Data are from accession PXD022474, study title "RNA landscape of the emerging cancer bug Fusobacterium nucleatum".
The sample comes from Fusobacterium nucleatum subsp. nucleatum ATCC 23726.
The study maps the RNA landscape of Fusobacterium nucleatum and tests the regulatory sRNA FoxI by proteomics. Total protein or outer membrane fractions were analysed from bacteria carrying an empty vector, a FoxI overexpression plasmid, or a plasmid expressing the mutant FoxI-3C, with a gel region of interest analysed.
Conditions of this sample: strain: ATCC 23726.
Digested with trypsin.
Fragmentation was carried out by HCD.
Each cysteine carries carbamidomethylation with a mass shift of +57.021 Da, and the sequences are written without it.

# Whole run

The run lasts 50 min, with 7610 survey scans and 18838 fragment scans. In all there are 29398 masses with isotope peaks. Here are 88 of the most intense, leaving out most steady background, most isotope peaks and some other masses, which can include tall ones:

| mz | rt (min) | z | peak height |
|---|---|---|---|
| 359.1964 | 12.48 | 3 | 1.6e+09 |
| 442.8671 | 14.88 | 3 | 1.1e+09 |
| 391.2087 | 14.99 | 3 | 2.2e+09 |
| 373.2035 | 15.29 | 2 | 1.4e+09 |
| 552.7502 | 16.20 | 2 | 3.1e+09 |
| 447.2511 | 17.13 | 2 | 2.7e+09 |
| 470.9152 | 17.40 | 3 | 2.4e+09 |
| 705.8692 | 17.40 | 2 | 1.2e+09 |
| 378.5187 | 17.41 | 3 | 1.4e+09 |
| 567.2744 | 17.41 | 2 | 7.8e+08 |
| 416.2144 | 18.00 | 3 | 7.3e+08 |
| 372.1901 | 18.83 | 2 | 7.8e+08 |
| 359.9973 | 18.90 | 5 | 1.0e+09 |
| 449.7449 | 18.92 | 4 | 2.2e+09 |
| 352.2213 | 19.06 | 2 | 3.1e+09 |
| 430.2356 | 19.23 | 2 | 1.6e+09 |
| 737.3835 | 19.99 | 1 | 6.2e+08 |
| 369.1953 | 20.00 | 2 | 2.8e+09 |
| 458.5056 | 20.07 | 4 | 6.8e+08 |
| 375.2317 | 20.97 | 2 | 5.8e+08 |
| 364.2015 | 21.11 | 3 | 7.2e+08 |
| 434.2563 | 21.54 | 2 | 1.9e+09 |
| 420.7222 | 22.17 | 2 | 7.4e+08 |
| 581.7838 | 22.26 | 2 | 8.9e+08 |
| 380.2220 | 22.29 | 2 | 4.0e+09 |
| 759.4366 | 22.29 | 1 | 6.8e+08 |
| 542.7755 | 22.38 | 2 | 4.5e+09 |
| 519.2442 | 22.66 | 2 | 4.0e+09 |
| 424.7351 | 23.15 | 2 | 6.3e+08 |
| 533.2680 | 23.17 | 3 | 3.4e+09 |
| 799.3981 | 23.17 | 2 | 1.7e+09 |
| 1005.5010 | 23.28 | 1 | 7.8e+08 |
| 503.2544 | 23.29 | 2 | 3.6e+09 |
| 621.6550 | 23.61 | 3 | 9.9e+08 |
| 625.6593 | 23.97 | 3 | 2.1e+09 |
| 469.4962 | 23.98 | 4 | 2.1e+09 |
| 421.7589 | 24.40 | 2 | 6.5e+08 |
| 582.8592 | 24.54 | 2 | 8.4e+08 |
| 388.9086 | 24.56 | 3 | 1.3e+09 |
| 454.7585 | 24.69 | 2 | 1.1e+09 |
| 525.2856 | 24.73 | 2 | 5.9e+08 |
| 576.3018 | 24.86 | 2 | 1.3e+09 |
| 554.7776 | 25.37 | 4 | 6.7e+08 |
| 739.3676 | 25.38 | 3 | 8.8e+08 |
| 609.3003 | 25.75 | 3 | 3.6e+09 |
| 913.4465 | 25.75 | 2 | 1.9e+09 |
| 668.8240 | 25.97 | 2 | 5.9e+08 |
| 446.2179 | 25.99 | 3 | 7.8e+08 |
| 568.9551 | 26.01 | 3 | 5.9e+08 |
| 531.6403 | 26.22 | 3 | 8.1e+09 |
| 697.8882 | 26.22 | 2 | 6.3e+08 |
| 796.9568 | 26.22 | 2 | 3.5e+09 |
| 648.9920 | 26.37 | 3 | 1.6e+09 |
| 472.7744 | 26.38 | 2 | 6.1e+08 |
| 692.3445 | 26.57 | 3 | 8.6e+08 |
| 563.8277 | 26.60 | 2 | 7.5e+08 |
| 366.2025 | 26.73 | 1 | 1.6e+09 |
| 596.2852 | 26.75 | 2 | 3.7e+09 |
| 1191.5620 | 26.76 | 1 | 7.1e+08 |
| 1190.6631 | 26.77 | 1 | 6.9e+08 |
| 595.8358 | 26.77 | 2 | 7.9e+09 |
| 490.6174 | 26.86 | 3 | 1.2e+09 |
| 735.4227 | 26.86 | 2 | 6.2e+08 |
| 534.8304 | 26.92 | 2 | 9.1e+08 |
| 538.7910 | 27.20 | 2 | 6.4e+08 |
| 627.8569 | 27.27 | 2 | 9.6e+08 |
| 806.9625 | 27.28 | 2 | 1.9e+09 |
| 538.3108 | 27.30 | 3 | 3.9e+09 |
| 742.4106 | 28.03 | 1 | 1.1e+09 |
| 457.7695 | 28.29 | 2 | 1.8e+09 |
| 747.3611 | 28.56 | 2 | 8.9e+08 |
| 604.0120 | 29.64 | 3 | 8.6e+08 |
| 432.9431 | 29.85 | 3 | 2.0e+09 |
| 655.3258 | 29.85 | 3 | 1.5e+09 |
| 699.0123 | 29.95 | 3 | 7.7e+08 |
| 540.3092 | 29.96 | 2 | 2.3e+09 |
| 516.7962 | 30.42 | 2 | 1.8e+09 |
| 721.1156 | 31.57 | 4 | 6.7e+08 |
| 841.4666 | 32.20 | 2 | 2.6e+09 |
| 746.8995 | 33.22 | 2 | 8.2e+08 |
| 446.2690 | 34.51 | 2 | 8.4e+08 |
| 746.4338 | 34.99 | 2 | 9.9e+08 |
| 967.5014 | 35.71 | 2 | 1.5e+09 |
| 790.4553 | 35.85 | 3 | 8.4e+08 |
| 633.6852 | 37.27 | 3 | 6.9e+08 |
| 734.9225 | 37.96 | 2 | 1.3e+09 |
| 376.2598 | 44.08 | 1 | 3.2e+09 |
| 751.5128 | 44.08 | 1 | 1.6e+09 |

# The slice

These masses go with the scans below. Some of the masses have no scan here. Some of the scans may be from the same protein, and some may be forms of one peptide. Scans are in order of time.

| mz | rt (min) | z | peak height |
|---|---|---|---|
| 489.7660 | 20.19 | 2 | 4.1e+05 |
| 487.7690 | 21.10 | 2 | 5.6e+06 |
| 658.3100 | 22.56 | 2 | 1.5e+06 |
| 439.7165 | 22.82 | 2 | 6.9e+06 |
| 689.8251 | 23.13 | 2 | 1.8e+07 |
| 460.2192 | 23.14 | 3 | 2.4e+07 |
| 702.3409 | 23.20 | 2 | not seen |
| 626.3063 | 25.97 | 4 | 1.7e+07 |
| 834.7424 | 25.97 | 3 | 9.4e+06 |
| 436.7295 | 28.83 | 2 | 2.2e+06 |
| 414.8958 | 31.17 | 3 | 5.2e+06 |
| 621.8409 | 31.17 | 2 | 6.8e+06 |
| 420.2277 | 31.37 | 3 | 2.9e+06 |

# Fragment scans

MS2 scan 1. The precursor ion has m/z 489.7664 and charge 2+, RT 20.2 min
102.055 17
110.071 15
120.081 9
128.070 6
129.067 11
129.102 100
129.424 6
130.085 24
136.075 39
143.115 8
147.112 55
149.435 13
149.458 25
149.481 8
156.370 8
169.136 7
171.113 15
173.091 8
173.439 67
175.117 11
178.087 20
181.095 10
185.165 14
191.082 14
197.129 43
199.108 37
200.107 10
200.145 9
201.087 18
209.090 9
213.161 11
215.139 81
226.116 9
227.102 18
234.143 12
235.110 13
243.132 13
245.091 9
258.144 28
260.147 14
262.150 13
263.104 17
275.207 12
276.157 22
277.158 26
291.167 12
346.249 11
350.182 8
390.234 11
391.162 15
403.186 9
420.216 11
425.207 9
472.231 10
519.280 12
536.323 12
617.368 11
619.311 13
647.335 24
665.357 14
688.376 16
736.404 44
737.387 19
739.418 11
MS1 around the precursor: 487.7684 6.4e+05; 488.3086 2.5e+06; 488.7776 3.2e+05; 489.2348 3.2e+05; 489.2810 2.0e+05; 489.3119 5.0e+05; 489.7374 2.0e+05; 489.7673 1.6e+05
Peak annotations: 129.102 is y1-18; 215.139 is a2; 147.112 is y1; 736.404 is y6; 130.085 is y1-17; 102.055 is a1; 391.162 is AEW(kyn) internal; 665.357 is y5; 260.147 is y4-17^2; 243.132 is b2; 275.207 is y2; 536.323 is y4; 346.249 is y3; 425.207 is b4-18
Leading candidate: EIAEW(kyn)AKK
Est. probability: 90%

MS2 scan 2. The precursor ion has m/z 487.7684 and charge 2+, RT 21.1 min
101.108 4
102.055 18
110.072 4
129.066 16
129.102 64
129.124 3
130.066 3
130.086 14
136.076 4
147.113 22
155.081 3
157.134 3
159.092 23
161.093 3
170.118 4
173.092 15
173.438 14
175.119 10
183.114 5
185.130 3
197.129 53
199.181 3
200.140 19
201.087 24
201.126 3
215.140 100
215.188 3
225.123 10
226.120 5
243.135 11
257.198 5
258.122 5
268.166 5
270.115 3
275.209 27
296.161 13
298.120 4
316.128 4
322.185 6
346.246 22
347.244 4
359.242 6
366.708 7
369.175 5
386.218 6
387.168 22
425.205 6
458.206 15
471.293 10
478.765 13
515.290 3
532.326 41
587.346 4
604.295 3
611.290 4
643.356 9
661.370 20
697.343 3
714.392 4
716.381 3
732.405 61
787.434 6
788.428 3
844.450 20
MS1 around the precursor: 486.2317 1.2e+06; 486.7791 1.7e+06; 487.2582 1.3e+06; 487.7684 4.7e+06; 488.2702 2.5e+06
Against scan 1, the neutral mass is about 4.00 Da lighter. Recurring here: scan 1's b2, y1, y2 and y3. Shifted by that mass: scan 1's y4 to 532.326, y5 to 661.370, y6 to 732.405.
Peak annotations: 215.140 is a2; 129.102 is y1-18; 732.405 is y6; 532.326 is y4; 275.209 is y2; 201.087 is AE internal; 159.092 is imm W; 387.168 is AEW internal; 147.113 is y1; 346.246 is y3; 661.370 is y5; 200.140 is AK internal; 102.055 is a1; 173.092 is AE-28 internal; 458.206 is AEWA internal; 130.086 is y1-17; 478.765 is precursor-18^2; 296.161 is b3-18; 243.135 is b2; 225.123 is b2-18; 643.356 is y5-18; 366.708 is y6^2; 322.185 is y5-18^2; 386.218 is WAK internal; 425.205 is b4-18; 257.198 is y2-18; 258.122 is WA internal; 714.392 is y6-18; 611.290 is b5-18; 316.128 is EW internal; 101.108 is imm K; 298.120 is EW-18 internal; 185.130 is IA internal; 157.134 is IA-28 internal
Leading candidate: EIAEWAKK
Est. probability: 99%

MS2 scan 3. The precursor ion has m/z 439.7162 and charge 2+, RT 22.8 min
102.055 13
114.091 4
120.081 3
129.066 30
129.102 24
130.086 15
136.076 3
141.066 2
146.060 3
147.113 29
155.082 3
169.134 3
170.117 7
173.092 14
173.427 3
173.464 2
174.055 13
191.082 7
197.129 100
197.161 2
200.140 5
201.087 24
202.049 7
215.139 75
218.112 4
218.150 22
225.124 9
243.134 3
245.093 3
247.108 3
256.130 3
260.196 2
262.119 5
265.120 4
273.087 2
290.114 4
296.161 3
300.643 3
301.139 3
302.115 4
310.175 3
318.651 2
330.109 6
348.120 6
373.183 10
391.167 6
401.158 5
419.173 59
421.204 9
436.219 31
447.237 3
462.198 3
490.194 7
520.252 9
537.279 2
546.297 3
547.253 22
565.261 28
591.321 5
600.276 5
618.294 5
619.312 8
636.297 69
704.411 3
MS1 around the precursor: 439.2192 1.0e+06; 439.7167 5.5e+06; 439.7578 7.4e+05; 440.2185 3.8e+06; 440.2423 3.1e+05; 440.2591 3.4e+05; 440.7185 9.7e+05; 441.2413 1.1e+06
Relative to scan 2, this peptide measures about 96.10 Da lighter. Recurring here: scan 2's b2 and y1. Moved by the same mass, divided by the ion's charge: that scan's y4 to 436.219 (y3 here), y5 to 565.261 (y4 here), y6 to 636.297 (y5 here), y6^2 to 318.651 (y5^2 here).
Peak annotations: 215.139 is a2; 636.297 is y5; 436.219 is y3; 147.113 is y1; 565.261 is y4; 129.102 is y1-18; 201.087 is AE internal; 218.150 is y2; 547.253 is y4-18; 130.086 is y1-17; 173.092 is AE-28 internal; 102.055 is a1; 225.124 is b2-18; 490.194 is AEW(diox)A internal; 348.120 is EW(diox) internal; 330.109 is EW(diox)-18 internal; 618.294 is y5-18; 200.140 is y2-18; 262.119 is W(diox)A-28 internal; 290.114 is W(diox)A internal; 296.161 is b3-18; 243.134 is b2; 318.651 is y5^2
Leading candidate: EIAEW(diox)AK
Est. probability: 90%

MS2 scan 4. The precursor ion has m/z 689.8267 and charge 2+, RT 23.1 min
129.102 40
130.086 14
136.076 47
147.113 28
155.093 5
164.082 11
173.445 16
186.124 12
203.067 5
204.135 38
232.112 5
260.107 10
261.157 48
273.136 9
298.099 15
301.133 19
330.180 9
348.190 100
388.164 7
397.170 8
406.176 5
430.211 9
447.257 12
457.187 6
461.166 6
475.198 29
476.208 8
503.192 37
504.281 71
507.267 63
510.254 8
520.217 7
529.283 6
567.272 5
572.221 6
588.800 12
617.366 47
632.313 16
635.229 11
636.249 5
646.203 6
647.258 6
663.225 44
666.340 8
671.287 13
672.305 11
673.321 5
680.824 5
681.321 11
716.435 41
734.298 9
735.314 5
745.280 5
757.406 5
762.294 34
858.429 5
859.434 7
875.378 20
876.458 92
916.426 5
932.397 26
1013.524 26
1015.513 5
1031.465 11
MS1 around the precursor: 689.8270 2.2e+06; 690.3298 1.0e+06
Peak annotations: 348.190 is y4; 876.458 is y9; 504.281 is y6; 507.267 is y10^2; 261.157 is y3; 617.366 is y7; 136.076 is imm Y; 663.225 is b5; 716.435 is y8; 129.102 is y1-18; 204.135 is y2; 503.192 is b4; 762.294 is b6; 475.198 is a4; 147.113 is y1; 932.397 is b8; 1013.524 is y10; 875.378 is b7; 301.133 is YH internal; 632.313 is y12^2; 298.099 is HC internal; 130.086 is y1-17; 447.257 is y5; 588.800 is y11^2; 186.124 is y2-18; 1031.465 is b9; 681.321 is precursor-17^2; 635.229 is a5; 260.107 is CV internal; 273.136 is YH-28 internal; 330.180 is y4-18; 734.298 is a6; 430.211 is CVIG internal; 510.254 is HCVI internal; 397.170 is HCV internal; 388.164 is SYH internal; 859.434 is y9-17; 461.166 is YHC internal; 646.203 is b5-17; 203.067 is b2; 232.112 is CV-28 internal; 680.824 is precursor-18^2
Leading candidate: N(deam)SYHCVIGVSGGK
Est. probability: 99%

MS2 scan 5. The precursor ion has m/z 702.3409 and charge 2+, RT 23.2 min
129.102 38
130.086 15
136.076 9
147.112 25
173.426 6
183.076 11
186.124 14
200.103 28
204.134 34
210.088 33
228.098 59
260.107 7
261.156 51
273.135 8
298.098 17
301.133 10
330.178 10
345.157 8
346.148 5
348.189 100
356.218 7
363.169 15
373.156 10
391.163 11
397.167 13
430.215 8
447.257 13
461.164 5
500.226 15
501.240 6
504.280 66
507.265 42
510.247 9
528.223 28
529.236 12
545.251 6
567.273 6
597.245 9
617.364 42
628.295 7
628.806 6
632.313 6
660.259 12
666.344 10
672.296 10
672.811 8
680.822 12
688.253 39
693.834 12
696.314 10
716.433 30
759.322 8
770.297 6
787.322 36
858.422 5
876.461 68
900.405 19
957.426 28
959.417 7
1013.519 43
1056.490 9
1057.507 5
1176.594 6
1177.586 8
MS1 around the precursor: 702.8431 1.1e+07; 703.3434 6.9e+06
Compared with scan 4, this peptide measures about 25.03 Da heavier. Shared peaks include scan 4's y5, y6, y7, y8, y9, y10, y10^2 and y12^2. Moved by the same mass: that scan's b2 to 228.098, b4 to 528.223, b5 to 688.253, b6 to 787.322, b7 to 900.405.
Peak annotations: 348.189 is y4; 876.461 is y9; 504.280 is y6; 228.098 is b2; 261.156 is y3; 1013.519 is y10; 507.265 is y10^2; 617.364 is y7; 688.253 is b5; 129.102 is y1-18; 787.322 is b6; 204.134 is y2; 210.088 is b2-18; 716.433 is y8; 957.426 is b8; 200.103 is a2; 528.223 is b4; 147.112 is y1; 900.405 is b7; 298.098 is HC internal; 130.086 is y1-17; 363.169 is a3; 500.226 is a4; 186.124 is y2-18; 397.167 is HCV internal; 447.257 is y5; 693.834 is precursor-17^2; 660.259 is a5; 391.163 is b3; 301.133 is YH internal; 330.178 is y4-18; 373.156 is b3-18; 510.247 is HCVI internal; 1056.490 is b9; 136.076 is imm Y; 759.322 is a6; 430.215 is CVIG internal; 273.135 is YH-28 internal; 260.107 is CV internal; 770.297 is b6-17; 1176.594 is y11; 632.313 is y12^2; 461.164 is YHC internal
Leading candidate: (+26)-NSYHCVIGVSGGK
Est. probability: 90%

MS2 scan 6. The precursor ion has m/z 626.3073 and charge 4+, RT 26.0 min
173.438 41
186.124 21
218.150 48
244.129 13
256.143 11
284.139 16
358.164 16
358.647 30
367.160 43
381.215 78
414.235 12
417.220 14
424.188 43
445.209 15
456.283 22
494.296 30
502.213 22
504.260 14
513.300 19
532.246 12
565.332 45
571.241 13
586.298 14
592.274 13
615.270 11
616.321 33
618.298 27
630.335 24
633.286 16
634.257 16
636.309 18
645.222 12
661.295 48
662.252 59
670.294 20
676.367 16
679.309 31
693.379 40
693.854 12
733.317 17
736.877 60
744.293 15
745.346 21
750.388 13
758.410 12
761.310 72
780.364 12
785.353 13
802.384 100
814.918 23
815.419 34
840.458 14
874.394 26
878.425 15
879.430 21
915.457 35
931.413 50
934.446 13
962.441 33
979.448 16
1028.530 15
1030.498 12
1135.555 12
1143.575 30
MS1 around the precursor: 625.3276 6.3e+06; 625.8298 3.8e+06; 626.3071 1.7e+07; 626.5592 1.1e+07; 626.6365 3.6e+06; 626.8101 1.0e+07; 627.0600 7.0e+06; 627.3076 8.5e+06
Peak annotations: 381.215 is y3; 761.310 is b6; 736.877 is y14^2; 931.413 is b8; 218.150 is y2; 565.332 is y5; 693.379 is y6; 815.419 is y16^2 M+1; 494.296 is y4; 1143.575 is y10; 874.394 is b7; 814.918 is y16^2; 502.213 is b4; 676.367 is y6-17; 1028.530 is y9; 840.458 is y7; 244.129 is GVS internal; 1030.498 is b9
Leading candidate: NSYHCVIGVSGGKDSTFQAIYAK
Est. probability: 99%

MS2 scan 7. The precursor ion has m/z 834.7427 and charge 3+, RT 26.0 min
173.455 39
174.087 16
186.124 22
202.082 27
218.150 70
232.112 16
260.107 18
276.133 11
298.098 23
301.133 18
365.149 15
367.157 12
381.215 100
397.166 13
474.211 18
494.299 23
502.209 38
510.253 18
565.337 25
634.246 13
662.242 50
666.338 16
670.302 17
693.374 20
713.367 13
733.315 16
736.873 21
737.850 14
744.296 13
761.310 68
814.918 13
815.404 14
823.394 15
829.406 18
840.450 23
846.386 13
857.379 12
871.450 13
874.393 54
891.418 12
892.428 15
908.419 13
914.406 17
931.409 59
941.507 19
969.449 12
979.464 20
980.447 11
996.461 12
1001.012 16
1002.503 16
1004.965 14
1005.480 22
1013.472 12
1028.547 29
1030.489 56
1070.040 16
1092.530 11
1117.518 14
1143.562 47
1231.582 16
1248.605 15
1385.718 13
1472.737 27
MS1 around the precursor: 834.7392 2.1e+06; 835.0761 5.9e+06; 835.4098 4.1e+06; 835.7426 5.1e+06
Same neutral mass as scan 6, in a different charge state and at about the same time. Shared peaks include that scan's y3, y4, y5, y7, y9, y10, y14^2 and y16^2.
Peak annotations: 381.215 is y3; 218.150 is y2; 761.310 is b6; 931.409 is b8; 1030.489 is b9; 874.393 is b7; 662.242 is b5; 1143.562 is y10; 502.209 is b4; 1028.547 is y9; 202.082 is b2; 1472.737 is y14; 565.337 is y5; 494.299 is y4; 298.098 is HC internal; 840.450 is y7; 186.124 is GK internal; 736.873 is y14^2; 941.507 is y8; 301.133 is YH internal; 474.211 is a4; 260.107 is CV internal; 510.253 is HCVI internal; 733.315 is a6; 1001.012 is y19^2; 174.087 is a2; 232.112 is CV-28 internal; 365.149 is b3; 1117.518 is b10; 737.850 is b14^2; 1004.965 is b19^2; 713.367 is y20^3; 1385.718 is y13; 634.246 is a5; 871.450 is y17^2; 814.918 is y16^2; 397.166 is HCV internal; 996.461 is b19-17^2; 969.449 is b18^2; 276.133 is FQ internal
Leading candidate: NSYHCVIGVSGGKDSTFQAIYAK
Est. probability: 99%

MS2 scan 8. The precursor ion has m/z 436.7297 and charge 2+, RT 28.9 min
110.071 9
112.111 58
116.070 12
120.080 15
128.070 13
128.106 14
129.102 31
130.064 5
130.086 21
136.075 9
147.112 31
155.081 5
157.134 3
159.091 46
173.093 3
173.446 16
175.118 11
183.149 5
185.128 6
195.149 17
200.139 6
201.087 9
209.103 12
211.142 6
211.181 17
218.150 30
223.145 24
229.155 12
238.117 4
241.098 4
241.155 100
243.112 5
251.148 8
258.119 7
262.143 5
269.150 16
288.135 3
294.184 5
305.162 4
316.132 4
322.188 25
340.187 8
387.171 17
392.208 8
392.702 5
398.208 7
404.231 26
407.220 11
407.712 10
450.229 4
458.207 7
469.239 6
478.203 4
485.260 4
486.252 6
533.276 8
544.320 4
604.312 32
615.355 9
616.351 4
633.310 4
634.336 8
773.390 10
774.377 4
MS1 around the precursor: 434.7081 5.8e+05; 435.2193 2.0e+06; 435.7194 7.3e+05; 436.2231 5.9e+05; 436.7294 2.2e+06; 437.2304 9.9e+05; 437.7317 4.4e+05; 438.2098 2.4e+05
Peak annotations: 241.155 is a2; 159.091 is imm W; 604.312 is y5; 147.112 is y1; 129.102 is y1-18; 218.150 is y2; 404.231 is y3; 130.086 is y1-17; 269.150 is b2; 128.070 is a1; 201.087 is AE internal; 340.187 is b3; 533.276 is y4; 458.207 is AEWA internal; 469.239 is b4; 185.128 is IA internal; 200.139 is y2-18; 316.132 is EW internal; 288.135 is EW-28 internal; 157.134 is IA-28 internal; 173.093 is AE-28 internal
Leading candidate: (+26)-EIAEWAK
Est. probability: 90%

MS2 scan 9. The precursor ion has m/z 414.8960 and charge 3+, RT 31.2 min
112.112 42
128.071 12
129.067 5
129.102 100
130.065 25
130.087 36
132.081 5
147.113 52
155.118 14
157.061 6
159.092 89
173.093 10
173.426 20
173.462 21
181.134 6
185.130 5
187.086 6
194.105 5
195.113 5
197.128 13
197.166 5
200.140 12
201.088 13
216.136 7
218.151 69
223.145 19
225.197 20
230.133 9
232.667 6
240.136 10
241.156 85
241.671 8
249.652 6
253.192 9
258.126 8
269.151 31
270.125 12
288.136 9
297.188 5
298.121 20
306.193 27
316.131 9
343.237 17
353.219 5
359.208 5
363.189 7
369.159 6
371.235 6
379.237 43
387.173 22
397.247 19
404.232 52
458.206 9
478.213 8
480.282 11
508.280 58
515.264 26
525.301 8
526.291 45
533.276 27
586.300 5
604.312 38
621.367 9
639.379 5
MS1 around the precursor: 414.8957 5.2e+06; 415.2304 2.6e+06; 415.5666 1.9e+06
Against scan 8, this peptide measures about 370.22 Da heavier. Recurring here: that scan's b2, y1, y2, y3, y4 and y5.
Peak annotations: 129.102 is y1-18; 159.092 is imm W; 241.156 is a2; 218.151 is y2; 508.280 is b4-18; 404.232 is y3; 147.113 is y1; 526.291 is b4; 379.237 is b3-18; 604.312 is y5; 130.087 is y1-17; 269.151 is b2; 533.276 is y4; 515.264 is y4-18; 298.121 is EW-18 internal; 397.247 is b3; 201.088 is AE internal; 128.071 is a1; 200.140 is y2-18; 173.093 is AE-28 internal; 458.206 is AEWA internal; 288.136 is EW-28 internal; 316.131 is EW internal; 621.367 is b5-18; 258.126 is WA internal; 185.130 is IA internal; 639.379 is b5; 586.300 is y5-18; 194.105 is y3-17^2
Leading candidate: (+26)-ELKEIAEWAK
Est. probability: 90%

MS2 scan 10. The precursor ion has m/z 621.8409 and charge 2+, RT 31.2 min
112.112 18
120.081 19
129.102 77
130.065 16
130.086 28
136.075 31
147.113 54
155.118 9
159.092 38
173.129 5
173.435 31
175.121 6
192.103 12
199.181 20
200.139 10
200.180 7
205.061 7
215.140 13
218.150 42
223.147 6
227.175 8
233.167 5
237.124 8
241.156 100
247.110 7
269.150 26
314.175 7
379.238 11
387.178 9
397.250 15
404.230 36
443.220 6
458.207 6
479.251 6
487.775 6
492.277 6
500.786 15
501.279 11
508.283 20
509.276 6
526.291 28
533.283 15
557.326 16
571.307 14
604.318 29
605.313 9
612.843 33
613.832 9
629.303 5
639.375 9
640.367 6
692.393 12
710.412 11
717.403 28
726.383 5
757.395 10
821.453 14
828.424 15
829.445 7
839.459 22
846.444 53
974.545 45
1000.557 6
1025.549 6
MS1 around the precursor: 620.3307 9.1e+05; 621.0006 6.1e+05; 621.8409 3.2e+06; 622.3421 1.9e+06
The same neutral mass as scan 9, at another charge and at about the same time. Recurring here: that scan's b3, b4, b5, y1, y2, y3, y4 and y5.
Peak annotations: 241.156 is a2; 129.102 is y1-18; 147.113 is y1; 846.444 is y7; 974.545 is y8; 218.150 is y2; 159.092 is imm W; 404.230 is y3; 612.843 is precursor-18^2; 604.318 is y5; 130.086 is y1-17; 717.403 is y6; 526.291 is b4; 269.150 is b2; 839.459 is b7; 508.283 is b4-18; 533.283 is y4; 397.250 is b3; 828.424 is y7-18; 821.453 is b7-18; 692.393 is b6-18; 379.238 is b3-18; 710.412 is b6; 200.139 is y2-18; 639.375 is b5; 314.175 is EIA internal; 487.775 is y8^2; 479.251 is y8-17^2; 458.207 is AEWA internal; 443.220 is EIAE internal; 1025.549 is b8
Leading candidate: (+26)-ELKEIAEWAK
Est. probability: 55%

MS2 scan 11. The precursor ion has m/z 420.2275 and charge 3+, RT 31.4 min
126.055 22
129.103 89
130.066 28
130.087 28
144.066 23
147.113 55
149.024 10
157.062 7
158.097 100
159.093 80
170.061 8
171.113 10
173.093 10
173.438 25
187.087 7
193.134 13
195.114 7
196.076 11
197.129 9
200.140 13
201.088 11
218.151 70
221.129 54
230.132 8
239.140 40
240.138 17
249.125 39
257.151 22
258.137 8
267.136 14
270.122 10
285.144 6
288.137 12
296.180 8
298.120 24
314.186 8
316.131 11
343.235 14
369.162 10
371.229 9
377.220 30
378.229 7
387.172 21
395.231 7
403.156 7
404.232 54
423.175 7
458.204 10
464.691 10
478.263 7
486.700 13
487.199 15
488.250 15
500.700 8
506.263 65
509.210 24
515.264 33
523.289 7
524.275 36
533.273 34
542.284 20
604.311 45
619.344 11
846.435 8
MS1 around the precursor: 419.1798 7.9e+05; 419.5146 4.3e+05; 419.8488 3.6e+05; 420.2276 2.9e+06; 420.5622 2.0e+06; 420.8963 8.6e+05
Relative to scan 9, this peptide measures about 15.99 Da heavier. The peaks in common include that scan's y1, y2, y3, y4 and y5. Moved by the same mass: scan 9's b2 to 285.144, b4 to 542.284.
Peak annotations: 129.103 is y1-18; 159.093 is imm W; 218.151 is y2; 147.113 is y1; 404.232 is y3; 604.311 is y5; 524.275 is b4-18; 533.273 is y4; 515.264 is y4-18; 130.087 is y1-17; 144.066 is a1; 257.151 is a2; 542.284 is b4; 200.140 is y2-18; 458.204 is AEWA internal; 371.229 is LKE internal; 258.137 is y4-18^2; 846.435 is y7; 395.231 is b3-18; 285.144 is b2
Leading candidate: (ac)-ELKEIAEWAK
Est. probability: 85%

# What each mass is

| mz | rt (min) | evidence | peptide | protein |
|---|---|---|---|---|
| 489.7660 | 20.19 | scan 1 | EIAEW(kyn)AKK | N-acetyl sugar amidotransferase (D5RFF6) |
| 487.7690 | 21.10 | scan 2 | EIAEWAKK | N-acetyl sugar amidotransferase (D5RFF6) |
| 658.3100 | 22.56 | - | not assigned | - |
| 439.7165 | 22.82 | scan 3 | EIAEW(diox)AK | N-acetyl sugar amidotransferase (D5RFF6) |
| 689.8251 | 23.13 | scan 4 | N(deam)SYHCVIGVSGGK | N-acetyl sugar amidotransferase (D5RFF6) |
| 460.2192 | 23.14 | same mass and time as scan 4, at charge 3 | N(deam)SYHCVIGVSGGK | N-acetyl sugar amidotransferase (D5RFF6) |
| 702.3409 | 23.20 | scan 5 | (+26)-NSYHCVIGVSGGK | N-acetyl sugar amidotransferase (D5RFF6) |
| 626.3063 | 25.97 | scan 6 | NSYHCVIGVSGGKDSTFQAIYAK | N-acetyl sugar amidotransferase (D5RFF6) |
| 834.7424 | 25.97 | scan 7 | NSYHCVIGVSGGKDSTFQAIYAK | N-acetyl sugar amidotransferase (D5RFF6) |
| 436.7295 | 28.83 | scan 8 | (+26)-EIAEWAK | N-acetyl sugar amidotransferase (D5RFF6) |
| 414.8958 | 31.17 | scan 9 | (+26)-ELKEIAEWAK | N-acetyl sugar amidotransferase (D5RFF6) |
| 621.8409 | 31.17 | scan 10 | (+26)-ELKEIAEWAK (uncertain) | N-acetyl sugar amidotransferase (D5RFF6), if the peptide is right |
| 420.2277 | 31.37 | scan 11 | (ac)-ELKEIAEWAK | N-acetyl sugar amidotransferase (D5RFF6) |

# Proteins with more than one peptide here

- Scans 1, 2, 3, 4, 5, 6, 7, 8, 9 and 11: 5 peptides of N-acetyl sugar amidotransferase (HMPREF0397_1941, D5RFF6). These scans cover residues 44-54 and 58-80 of its 374 residues. Scan 10 may belong here too.